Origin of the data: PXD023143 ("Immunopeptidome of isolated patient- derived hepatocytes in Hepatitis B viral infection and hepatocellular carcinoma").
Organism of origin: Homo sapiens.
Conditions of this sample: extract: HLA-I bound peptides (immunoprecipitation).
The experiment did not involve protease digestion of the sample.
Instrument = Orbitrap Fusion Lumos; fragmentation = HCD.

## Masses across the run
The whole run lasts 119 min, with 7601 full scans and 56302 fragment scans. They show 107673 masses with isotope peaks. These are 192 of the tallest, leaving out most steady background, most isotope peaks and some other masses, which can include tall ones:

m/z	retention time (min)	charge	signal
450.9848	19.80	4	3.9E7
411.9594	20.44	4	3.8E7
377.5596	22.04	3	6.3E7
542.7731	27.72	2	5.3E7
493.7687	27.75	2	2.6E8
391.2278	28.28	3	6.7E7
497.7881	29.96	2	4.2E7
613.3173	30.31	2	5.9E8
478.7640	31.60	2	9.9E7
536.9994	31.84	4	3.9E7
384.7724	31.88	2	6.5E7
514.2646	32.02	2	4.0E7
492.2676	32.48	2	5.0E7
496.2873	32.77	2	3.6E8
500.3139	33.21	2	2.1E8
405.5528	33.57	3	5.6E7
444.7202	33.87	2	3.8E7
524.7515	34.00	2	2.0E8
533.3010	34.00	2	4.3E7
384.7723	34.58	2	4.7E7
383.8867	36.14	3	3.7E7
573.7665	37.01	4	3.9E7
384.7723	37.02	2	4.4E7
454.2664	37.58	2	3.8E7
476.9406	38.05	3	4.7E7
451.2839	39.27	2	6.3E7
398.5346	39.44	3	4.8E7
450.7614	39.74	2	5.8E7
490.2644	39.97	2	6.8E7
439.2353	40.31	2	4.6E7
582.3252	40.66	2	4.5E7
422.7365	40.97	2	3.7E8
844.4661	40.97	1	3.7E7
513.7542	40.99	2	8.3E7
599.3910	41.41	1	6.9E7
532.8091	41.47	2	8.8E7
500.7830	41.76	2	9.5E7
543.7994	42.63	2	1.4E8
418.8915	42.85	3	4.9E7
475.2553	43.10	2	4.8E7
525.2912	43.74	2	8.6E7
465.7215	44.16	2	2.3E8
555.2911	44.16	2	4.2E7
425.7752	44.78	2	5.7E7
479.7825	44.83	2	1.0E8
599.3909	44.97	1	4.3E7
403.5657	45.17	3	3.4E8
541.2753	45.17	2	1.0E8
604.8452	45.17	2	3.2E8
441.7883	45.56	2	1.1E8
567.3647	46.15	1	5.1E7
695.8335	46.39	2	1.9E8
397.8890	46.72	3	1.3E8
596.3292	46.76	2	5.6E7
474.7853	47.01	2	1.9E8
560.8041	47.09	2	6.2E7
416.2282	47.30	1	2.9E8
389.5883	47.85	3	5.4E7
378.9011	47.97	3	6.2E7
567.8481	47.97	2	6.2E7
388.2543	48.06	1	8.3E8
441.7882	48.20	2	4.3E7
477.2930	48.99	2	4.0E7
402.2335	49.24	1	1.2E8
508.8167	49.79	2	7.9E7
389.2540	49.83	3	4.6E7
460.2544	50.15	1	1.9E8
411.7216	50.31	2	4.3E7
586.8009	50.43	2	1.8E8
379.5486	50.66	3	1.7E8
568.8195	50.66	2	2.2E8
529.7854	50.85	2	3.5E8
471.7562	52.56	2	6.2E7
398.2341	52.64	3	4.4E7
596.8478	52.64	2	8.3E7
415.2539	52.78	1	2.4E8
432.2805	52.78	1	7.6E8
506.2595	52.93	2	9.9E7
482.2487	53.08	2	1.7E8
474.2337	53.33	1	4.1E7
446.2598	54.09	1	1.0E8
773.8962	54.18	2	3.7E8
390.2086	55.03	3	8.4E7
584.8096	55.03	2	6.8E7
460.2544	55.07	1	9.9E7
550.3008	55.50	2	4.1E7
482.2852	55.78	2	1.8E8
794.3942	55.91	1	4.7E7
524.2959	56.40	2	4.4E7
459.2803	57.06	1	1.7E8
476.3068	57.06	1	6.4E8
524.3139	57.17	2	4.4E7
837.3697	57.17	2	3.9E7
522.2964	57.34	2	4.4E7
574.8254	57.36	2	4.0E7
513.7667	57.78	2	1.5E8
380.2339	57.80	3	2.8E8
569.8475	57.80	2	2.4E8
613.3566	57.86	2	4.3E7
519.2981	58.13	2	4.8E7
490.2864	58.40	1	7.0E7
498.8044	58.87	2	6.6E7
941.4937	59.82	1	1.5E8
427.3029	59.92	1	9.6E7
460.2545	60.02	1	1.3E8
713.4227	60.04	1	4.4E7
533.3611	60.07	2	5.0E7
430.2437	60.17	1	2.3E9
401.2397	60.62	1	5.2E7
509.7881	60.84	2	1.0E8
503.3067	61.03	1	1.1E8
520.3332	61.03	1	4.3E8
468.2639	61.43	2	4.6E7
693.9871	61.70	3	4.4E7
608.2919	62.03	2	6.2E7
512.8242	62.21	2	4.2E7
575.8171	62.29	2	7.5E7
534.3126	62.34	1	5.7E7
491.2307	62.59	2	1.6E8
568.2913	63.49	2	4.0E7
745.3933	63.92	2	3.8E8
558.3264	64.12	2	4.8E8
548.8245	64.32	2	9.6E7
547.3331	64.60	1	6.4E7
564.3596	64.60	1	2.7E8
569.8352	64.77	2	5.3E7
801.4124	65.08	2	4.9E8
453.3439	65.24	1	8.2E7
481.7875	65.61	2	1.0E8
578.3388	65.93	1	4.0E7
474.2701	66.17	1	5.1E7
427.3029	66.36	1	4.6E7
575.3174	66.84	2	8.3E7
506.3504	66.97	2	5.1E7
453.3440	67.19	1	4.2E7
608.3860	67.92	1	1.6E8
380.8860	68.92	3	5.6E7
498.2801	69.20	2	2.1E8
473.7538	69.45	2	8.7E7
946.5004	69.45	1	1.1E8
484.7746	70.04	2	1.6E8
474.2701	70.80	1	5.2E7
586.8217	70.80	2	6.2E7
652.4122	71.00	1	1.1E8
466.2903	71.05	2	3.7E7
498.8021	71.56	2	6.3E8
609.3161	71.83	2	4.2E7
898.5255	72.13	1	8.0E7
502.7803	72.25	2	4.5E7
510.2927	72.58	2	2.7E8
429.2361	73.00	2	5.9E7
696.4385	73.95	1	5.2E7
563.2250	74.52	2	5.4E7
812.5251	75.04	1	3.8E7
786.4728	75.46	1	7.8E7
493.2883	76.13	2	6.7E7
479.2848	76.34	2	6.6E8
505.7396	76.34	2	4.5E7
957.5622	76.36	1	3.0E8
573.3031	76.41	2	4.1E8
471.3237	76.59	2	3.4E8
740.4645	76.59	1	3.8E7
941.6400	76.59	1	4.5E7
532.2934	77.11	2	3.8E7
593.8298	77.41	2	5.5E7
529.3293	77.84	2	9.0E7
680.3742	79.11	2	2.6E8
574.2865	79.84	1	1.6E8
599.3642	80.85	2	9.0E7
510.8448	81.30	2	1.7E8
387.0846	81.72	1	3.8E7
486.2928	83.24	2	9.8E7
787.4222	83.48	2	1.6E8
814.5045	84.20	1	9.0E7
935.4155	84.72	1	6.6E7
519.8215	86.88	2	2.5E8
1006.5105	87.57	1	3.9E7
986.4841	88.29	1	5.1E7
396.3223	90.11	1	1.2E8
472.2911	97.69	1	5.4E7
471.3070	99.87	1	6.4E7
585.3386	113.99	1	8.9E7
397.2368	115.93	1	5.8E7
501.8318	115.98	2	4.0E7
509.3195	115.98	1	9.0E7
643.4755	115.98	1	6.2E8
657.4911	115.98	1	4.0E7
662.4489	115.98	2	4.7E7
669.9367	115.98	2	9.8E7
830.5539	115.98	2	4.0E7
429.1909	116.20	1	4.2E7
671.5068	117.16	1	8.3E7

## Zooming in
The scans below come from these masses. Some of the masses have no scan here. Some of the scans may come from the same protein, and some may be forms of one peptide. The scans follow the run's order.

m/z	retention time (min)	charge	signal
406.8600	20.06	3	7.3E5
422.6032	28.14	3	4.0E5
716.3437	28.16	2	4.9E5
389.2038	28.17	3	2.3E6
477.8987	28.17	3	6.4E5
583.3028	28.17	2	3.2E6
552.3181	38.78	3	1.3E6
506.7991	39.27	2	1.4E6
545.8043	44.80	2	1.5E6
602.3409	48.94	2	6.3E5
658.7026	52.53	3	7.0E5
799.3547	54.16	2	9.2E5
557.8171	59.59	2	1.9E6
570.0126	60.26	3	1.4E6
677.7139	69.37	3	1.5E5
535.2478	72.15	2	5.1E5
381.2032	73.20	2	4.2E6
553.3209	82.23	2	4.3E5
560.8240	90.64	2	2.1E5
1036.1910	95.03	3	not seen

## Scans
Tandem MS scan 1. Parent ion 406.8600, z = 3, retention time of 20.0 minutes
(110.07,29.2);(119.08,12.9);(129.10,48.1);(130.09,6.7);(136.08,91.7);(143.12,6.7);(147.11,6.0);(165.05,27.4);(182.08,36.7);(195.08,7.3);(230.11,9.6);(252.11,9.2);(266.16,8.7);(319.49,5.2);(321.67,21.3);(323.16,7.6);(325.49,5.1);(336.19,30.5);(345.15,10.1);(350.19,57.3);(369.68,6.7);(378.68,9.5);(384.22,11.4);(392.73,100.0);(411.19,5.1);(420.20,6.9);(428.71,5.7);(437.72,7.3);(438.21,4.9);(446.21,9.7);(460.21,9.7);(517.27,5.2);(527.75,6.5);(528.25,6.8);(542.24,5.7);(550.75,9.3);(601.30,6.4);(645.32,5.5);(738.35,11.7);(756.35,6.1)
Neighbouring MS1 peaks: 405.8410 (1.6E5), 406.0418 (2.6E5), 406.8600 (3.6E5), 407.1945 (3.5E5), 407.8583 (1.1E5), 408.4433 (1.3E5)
Best candidate: TQNHHKQYY
ID confidence: 99%
From: Inter-alpha-trypsin inhibitor heavy chain H1 (ITIH1, P19827)
Peaks accounted for:
mz,ion
110.07,immonium H
136.08,immonium Y
182.08,y1
230.11,b2
345.15,y2
369.68,y5(2+)
428.71,b7-18(2+)
437.72,b7(2+)
438.21,y6(2+)
550.75,y8-17(2+)
601.30,y4
738.35,y5

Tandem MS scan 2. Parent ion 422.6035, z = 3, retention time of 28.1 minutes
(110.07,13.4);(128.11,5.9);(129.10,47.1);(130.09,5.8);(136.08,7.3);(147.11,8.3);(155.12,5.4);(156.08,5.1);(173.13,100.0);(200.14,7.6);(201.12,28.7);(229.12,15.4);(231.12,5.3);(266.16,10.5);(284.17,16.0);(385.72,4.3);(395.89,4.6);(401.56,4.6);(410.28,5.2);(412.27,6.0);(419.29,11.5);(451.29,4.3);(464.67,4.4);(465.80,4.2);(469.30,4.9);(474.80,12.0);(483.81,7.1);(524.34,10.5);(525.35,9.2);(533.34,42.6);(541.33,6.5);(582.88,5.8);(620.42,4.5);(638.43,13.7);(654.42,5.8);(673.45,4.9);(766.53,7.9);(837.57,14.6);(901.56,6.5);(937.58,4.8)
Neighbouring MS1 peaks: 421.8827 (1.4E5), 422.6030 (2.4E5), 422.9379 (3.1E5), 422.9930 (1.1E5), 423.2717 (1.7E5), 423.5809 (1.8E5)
Best candidate: TVVEAKLIKHK
ID confidence: 99%
From: Very long-chain specific acyl-CoA dehydrogenase, mitochondrial (ACADVL, P49748)
Peaks accounted for:
mz,ion
110.07,immonium H
129.10,y1-18
130.09,y1-17
147.11,y1
173.13,a2
200.14,int(AK)
201.12,b2
229.12,int(VE)
266.16,y2-18
284.17,y2
412.27,y3
419.29,y7(2+)
474.80,y8-18(2+)
483.81,y8(2+)
524.34,y9-18(2+)
525.35,y4
533.34,y9(2+)
582.88,y10(2+)
638.43,y5
766.53,y6
837.57,y7

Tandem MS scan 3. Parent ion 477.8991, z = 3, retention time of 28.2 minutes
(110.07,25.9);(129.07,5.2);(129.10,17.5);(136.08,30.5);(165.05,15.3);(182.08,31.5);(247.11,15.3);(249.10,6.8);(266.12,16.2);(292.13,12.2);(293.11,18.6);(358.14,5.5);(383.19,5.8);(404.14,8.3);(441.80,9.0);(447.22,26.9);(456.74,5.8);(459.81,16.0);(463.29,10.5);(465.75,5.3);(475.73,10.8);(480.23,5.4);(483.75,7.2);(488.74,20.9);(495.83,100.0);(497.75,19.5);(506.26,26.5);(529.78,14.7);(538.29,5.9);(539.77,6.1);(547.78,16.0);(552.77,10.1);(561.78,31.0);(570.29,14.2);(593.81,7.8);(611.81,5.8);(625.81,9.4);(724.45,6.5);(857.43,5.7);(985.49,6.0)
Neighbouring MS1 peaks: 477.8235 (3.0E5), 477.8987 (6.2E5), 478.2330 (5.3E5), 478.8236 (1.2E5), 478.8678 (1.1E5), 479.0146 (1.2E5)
Best candidate: HQM(ox)PRVQTQQY
ID confidence: 99%
From: Protein transport protein Sec31A (SEC31A, O94979)
Peaks accounted for:
mz,ion
110.07,immonium H
136.08,immonium Y
182.08,y1
249.10,b2-17
266.12,b2
292.13,y2-18
293.11,y2-17
383.19,b6(2+)
447.22,b7(2+)
488.74,b8-18(2+)
497.75,b8(2+)
552.77,b9-18(2+)
561.78,b9(2+)
625.81,b10(2+)

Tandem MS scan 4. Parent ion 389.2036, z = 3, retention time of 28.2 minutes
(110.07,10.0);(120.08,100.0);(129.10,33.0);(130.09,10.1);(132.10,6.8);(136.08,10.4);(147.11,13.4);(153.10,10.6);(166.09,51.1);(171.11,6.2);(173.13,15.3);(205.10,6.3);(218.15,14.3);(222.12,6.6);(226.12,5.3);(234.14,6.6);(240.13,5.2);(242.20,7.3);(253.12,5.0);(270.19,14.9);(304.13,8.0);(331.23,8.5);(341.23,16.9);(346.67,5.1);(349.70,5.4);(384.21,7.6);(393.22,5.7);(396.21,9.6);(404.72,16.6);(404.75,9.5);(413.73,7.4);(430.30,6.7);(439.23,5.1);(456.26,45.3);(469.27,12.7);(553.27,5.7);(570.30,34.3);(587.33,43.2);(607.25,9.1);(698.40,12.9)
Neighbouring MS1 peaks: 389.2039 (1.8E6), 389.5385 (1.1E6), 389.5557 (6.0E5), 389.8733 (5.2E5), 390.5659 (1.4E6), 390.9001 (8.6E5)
Best candidate: RIADNKQSSF
ID confidence: 99%
From: Inter-alpha-trypsin inhibitor heavy chain H1 (ITIH1, P19827)
Peaks accounted for:
mz,ion
120.08,immonium F
166.09,y1
242.20,a2
253.12,y2
270.19,b2
341.23,b3
346.67,y6-18(2+)
349.70,b6(2+)
404.72,b7-18(2+)
413.73,b7(2+)
439.23,b4-17
456.26,b4
553.27,b5-17
570.30,b5
698.40,b6

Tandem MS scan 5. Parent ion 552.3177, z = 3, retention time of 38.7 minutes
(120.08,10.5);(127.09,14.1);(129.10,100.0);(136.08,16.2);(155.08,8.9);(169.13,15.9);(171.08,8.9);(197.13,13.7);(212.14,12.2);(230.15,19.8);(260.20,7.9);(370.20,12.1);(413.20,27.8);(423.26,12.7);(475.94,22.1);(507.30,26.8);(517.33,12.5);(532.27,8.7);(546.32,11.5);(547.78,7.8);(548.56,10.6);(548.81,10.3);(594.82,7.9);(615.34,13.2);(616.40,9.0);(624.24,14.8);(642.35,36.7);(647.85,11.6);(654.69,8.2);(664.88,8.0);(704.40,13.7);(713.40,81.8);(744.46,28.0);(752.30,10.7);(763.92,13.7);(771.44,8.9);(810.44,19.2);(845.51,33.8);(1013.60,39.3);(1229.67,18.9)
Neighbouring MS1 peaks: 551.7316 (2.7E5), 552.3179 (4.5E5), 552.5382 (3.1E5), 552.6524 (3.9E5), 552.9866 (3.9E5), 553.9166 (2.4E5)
Best candidate: KTPVTDPATGAVKEKI
ID confidence: 99%
From: Very long-chain specific acyl-CoA dehydrogenase, mitochondrial (ACADVL, P49748)
Peaks accounted for:
mz,ion
169.13,int(PV-28)
197.13,int(PV)
212.14,b2-18
230.15,b2
260.20,y2
370.20,b7(2+)
413.20,int(PVTD)
423.26,y8(2+)
475.94,y14(3+)
507.30,y10(2+)
517.33,y4
546.32,p-18(3+)
615.34,y12(2+)
616.40,y5
642.35,b6
664.88,y13(2+)
704.40,y14-18(2+)
713.40,y14(2+)
744.46,y7
763.92,y15(2+)
810.44,b8
845.51,y8
1013.60,y10
1229.67,y12

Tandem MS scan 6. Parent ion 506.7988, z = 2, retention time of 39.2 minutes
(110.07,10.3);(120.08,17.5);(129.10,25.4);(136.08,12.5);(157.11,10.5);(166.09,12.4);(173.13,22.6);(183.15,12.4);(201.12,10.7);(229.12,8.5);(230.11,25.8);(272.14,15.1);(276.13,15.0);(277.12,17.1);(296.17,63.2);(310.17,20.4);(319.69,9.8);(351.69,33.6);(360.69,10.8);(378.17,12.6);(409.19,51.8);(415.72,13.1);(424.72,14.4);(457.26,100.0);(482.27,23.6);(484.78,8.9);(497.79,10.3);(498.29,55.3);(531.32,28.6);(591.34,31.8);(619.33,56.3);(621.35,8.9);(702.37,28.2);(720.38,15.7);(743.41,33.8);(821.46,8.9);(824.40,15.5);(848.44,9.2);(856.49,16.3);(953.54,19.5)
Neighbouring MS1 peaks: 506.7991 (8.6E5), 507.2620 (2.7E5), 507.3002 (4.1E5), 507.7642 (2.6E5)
Best candidate: RLPDRVTGV
ID confidence: 99%
From: Inter-alpha-trypsin inhibitor heavy chain H1 (ITIH1, P19827)
Peaks accounted for:
mz,ion
319.69,b5(2+)
482.27,b4
497.79,p-18(2+)
498.29,p-17(2+)
531.32,y5
621.35,b5-17
743.41,y7
821.46,b7-17
856.49,y8

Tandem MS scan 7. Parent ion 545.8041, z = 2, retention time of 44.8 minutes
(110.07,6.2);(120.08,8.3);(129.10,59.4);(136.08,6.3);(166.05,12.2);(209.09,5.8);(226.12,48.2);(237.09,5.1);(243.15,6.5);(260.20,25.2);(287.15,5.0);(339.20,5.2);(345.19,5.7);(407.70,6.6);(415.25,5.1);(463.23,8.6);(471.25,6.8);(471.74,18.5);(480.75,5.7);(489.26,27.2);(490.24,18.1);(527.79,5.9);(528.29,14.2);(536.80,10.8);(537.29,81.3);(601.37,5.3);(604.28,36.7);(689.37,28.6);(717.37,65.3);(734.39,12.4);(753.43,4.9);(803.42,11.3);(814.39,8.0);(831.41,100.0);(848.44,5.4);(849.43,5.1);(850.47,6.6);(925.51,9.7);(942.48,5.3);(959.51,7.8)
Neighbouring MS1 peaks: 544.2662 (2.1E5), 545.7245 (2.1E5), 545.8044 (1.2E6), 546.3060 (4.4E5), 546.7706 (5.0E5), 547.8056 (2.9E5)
Best candidate: FRADNLNKL
ID confidence: 99%
From: Serine--tRNA ligase, cytoplasmic (SARS1, P49591)
Peaks accounted for:
mz,ion
120.08,immonium F
243.15,int(NK)
260.20,y2
287.15,b2-17
407.70,b7-17(2+)
471.25,b8-18(2+)
471.74,b8-17(2+)
490.24,b4
536.80,p-18(2+)
537.29,p-17(2+)
601.37,y5
604.28,b5
689.37,a6
717.37,b6
803.42,a7
814.39,b7-17
831.41,b7
942.48,b8-17
959.51,b8

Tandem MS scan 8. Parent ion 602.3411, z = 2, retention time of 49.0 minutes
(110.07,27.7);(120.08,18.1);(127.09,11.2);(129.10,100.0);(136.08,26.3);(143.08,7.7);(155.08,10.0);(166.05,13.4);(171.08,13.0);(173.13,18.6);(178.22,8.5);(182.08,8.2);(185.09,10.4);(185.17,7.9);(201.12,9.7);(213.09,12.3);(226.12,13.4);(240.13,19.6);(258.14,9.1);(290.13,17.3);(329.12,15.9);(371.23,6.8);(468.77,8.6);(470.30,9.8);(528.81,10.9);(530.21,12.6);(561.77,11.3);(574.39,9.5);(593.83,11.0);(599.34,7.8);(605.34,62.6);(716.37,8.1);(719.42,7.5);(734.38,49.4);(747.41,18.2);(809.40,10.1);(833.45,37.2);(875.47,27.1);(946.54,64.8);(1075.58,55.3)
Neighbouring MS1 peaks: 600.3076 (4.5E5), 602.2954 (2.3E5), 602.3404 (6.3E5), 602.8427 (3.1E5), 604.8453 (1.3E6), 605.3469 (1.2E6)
Best candidate: KELVEPVSRF
ID confidence: 99%
From: Very long-chain specific acyl-CoA dehydrogenase, mitochondrial (ACADVL, P49748)
Peaks accounted for:
mz,ion
120.08,immonium F
240.13,b2-18
258.14,b2
371.23,b3
470.30,b4
593.83,p-17(2+)
599.34,b5
605.34,y5
716.37,y6-18
734.38,y6
833.45,y7
946.54,y8
1075.58,y9

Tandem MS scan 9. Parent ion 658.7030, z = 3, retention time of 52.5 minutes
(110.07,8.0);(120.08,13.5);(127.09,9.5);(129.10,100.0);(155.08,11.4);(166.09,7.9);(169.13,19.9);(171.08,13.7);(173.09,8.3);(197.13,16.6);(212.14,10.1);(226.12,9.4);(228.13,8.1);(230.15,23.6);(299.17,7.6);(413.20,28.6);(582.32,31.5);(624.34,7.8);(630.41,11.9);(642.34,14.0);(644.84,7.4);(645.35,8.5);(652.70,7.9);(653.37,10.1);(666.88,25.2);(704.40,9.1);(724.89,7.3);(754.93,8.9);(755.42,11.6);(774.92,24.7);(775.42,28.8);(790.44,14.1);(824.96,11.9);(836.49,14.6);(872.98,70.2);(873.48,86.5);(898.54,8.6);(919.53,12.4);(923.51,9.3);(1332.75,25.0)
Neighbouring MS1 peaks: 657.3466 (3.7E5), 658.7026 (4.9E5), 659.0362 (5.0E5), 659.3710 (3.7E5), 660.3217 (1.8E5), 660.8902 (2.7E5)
Against scan 5, the neutral mass is about 319.16 Da heavier. Shared peaks include that scan's b2 and b6. Shifted by that mass, divided by the ion's charge: scan 5's y4 to 836.49 (y7 here), y10 to 1332.75 (y13 here), y10(2+) to 666.88 (y13(2+) here), y12(2+) to 774.92 (y15(2+) here), y14(2+) to 872.98 (y17(2+) here).
Best candidate: KTPVTDPATGAVKEKITAF
ID confidence: 90%
From: Very long-chain specific acyl-CoA dehydrogenase, mitochondrial (ACADVL, P49748)
Peaks accounted for:
mz,ion
120.08,immonium F
166.09,y1
212.14,b2-18
228.13,int(GAV)
230.15,b2
413.20,int(PVTD)
582.32,y17(3+)
624.34,b6-18
642.34,b6
652.70,p-18(3+)
666.88,y13(2+)
774.92,y15(2+)
775.42,y15(2+) M+1
836.49,y7
872.98,y17(2+)
873.48,y17(2+) M+1
923.51,y18(2+)
1332.75,y13

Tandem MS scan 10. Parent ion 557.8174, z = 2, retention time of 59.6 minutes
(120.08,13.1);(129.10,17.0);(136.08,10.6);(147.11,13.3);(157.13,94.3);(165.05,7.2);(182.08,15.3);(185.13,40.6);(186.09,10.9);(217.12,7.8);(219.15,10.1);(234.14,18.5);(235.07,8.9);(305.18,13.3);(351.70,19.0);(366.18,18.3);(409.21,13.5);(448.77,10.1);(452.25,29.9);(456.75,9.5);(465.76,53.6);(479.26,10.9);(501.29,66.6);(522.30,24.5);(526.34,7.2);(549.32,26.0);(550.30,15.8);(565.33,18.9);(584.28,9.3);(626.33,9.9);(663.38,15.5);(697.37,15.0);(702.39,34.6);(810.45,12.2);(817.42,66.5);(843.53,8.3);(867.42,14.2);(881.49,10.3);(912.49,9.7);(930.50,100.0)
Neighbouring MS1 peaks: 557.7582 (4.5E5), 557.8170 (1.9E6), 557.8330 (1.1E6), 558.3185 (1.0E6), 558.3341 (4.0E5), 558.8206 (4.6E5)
Best candidate: AIIDHIFASK
ID confidence: 99%
From: Serine/threonine-protein kinase Kist (UHMK1, Q8TAS1)
Peaks accounted for:
mz,ion
120.08,immonium F
129.10,y1-18
147.11,y1
157.13,a2
185.13,b2
217.12,y2-17
234.14,y2
305.18,y3
351.70,y6(2+)
366.18,int(IDH)
409.21,y7(2+)
452.25,y4
456.75,y8-18(2+)
465.76,y8(2+)
479.26,int(IIDH)
522.30,y9(2+)
550.30,b5
565.33,y5
663.38,b6
702.39,y6
810.45,b7
817.42,y7
881.49,b8
912.49,y8-18
930.50,y8

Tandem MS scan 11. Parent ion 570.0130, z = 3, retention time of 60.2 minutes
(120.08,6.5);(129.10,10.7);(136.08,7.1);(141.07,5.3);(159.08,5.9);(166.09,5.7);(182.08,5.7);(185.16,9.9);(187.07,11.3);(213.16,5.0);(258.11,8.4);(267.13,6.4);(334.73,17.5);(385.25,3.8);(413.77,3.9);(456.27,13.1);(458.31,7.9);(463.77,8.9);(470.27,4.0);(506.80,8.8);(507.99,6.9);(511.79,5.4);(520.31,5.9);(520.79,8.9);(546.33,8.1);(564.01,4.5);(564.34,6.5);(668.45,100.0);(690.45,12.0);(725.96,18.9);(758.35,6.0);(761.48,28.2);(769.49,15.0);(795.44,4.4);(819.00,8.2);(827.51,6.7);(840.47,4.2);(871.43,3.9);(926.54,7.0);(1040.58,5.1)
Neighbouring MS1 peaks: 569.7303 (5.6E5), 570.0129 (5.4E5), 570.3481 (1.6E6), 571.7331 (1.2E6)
Best candidate: no reliable match

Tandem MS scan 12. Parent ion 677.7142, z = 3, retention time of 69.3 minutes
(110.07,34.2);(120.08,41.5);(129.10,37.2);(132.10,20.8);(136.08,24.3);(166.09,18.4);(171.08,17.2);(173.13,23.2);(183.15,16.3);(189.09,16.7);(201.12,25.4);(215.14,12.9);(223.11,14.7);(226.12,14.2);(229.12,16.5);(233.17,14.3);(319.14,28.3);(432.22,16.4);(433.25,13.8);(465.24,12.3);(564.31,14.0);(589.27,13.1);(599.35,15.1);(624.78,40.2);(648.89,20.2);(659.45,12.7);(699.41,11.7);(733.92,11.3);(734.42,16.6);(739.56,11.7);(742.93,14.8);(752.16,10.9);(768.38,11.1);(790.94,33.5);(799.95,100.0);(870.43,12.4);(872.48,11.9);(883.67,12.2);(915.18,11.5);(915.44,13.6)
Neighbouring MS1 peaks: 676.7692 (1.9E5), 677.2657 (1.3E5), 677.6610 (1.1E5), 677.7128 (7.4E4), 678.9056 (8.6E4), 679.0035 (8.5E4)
Best candidate: SISKALVERGGVVTSNPLGF
ID confidence: 90%
From: Very long-chain specific acyl-CoA dehydrogenase, mitochondrial (ACADVL, P49748)
Peaks accounted for:
mz,ion
120.08,immonium F
166.09,y1
171.08,int(TS-18)
173.13,a2
189.09,int(TS)
201.12,b2
223.11,y2
229.12,int(VE)
433.25,y4
599.35,b12(2+)
648.89,b13(2+)
699.41,b14(2+)
733.92,b15-18(2+)
734.42,b15-17(2+)
742.93,b15(2+)
790.94,b16-18(2+)
799.95,b16(2+)
872.48,y17(2+)

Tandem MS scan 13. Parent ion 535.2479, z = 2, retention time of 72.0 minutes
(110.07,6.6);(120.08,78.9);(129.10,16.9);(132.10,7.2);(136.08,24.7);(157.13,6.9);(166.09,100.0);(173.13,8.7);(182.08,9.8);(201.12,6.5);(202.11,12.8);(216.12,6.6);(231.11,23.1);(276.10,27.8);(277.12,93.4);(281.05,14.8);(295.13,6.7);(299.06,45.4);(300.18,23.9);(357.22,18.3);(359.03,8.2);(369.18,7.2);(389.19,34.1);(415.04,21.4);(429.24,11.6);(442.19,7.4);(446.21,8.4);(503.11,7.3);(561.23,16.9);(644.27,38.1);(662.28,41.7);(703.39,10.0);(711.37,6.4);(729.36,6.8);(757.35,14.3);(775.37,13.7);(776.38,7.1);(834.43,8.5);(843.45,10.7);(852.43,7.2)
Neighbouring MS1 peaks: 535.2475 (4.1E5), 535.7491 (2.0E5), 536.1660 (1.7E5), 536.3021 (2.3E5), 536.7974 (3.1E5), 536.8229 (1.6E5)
Best candidate: M(ox)QIGDTIEF
ID confidence: 99%
From: NADH-cytochrome b5 reductase 3 (CYB5R3, P00387)
Peaks accounted for:
mz,ion
120.08,immonium F
166.09,y1
276.10,b2
277.12,y2-18
295.13,y2
389.19,b3
446.21,b4
561.23,b5
644.27,b6-18
662.28,b6
711.37,b7-64
757.35,b7-18
775.37,b7
776.38,y7-18

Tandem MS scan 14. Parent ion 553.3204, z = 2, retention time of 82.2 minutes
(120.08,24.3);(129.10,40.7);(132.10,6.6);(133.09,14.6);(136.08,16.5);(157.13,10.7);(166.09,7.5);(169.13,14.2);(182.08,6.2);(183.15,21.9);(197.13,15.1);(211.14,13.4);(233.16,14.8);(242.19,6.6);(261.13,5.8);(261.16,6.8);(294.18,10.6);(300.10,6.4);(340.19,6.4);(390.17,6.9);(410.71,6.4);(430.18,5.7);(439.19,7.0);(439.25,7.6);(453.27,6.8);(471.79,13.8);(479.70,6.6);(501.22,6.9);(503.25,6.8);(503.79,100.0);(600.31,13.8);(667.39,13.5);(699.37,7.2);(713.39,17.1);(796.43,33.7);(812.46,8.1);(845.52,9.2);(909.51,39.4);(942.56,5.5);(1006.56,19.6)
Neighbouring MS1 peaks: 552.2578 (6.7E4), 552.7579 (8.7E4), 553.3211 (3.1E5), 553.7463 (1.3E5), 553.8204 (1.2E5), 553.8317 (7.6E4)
Best candidate: VPLEIM(ox)IKF
ID confidence: 99%
From: Lupus La protein (SSB, P05455)
Peaks accounted for:
mz,ion
120.08,immonium F
166.09,y1
169.13,a2
183.15,int(PL-28)
197.13,b2
211.14,int(PL)
242.19,int(IK)
261.13,int(IM(ox))
294.18,y2
340.19,int(PLE)
390.17,int(EIM(ox))
439.25,b4
453.27,int(PLEI)
471.79,y8-64(2+)
503.25,int(LEIM(ox))
503.79,y8(2+)
600.31,int(PLEIM(ox))
667.39,y5
699.37,b6
713.39,int(PLEIM(ox)I)
796.43,y6
812.46,b7
845.52,y7-64
909.51,y7
942.56,y8-64
1006.56,y8

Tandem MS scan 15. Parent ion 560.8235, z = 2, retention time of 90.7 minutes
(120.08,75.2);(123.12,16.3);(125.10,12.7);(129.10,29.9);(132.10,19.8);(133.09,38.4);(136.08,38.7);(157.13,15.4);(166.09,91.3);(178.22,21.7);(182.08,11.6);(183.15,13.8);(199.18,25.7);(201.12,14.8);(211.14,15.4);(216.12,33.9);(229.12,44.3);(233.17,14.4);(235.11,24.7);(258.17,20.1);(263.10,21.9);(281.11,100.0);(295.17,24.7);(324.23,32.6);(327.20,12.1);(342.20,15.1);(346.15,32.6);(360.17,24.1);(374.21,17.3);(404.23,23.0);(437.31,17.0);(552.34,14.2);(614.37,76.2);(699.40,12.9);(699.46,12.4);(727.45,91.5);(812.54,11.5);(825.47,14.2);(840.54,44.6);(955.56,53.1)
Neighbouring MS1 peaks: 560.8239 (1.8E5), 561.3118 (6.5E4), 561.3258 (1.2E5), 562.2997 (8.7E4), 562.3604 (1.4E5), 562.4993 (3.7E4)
Best candidate: KQFPILLDF
ID confidence: 99%
From: Heparin cofactor 2 (SERPIND1, P05546)
Peaks accounted for:
mz,ion
120.08,immonium F
166.09,y1
183.15,int(PI-28)
201.12,int(LD-28)
211.14,int(PI)
229.12,int(LD)
263.10,y2-18
281.11,y2
324.23,int(PIL)
342.20,int(LLD)
404.23,b3
437.31,int(PILL)
552.34,int(PILLD)
614.37,b5
699.46,a6
727.45,b6
812.54,a7
840.54,b7
955.56,b8

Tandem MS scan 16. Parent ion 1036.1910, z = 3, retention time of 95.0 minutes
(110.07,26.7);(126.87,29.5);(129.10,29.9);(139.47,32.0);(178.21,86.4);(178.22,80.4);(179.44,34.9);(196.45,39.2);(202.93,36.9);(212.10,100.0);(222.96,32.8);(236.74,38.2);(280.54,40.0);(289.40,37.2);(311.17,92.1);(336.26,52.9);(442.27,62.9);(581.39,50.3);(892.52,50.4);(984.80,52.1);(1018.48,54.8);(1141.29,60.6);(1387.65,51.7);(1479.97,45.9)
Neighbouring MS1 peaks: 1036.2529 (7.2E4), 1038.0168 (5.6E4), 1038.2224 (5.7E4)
Best candidate: unidentified

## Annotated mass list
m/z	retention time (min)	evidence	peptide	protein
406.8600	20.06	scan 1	TQNHHKQYY	ITIH1
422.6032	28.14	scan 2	TVVEAKLIKHK	ACADVL
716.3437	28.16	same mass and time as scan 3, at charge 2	HQM(ox)PRVQTQQY	SEC31A
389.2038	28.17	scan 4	RIADNKQSSF	ITIH1
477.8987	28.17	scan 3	HQM(ox)PRVQTQQY	SEC31A
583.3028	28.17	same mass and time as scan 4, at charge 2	RIADNKQSSF	ITIH1
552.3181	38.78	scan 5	KTPVTDPATGAVKEKI	ACADVL
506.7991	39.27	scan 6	RLPDRVTGV	ITIH1
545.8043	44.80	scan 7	FRADNLNKL	SARS1
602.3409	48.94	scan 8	KELVEPVSRF	ACADVL
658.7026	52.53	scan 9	KTPVTDPATGAVKEKITAF	ACADVL
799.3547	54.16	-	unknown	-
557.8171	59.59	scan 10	AIIDHIFASK	UHMK1
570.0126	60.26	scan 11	unknown	-
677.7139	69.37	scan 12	SISKALVERGGVVTSNPLGF	ACADVL
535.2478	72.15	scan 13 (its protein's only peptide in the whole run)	M(ox)QIGDTIEF	CYB5R3 (rests on one peptide)
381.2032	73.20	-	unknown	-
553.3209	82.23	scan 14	VPLEIM(ox)IKF	SSB
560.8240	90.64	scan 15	KQFPILLDF	SERPIND1
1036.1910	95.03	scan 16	unknown	-

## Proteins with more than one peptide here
- Scans 1, 4 and 6: 3 peptides of Inter-alpha-trypsin inhibitor heavy chain H1 (ITIH1, P19827). These scans cover residues 496-504, 514-523 and 661-669 of its 911 residues.
- Scans 2, 5, 8, 9 and 12: 5 peptides of Very long-chain specific acyl-CoA dehydrogenase, mitochondrial (ACADVL, P49748). These scans cover residues 103-112, 264-282, 545-555 and 636-655 of its 655 residues.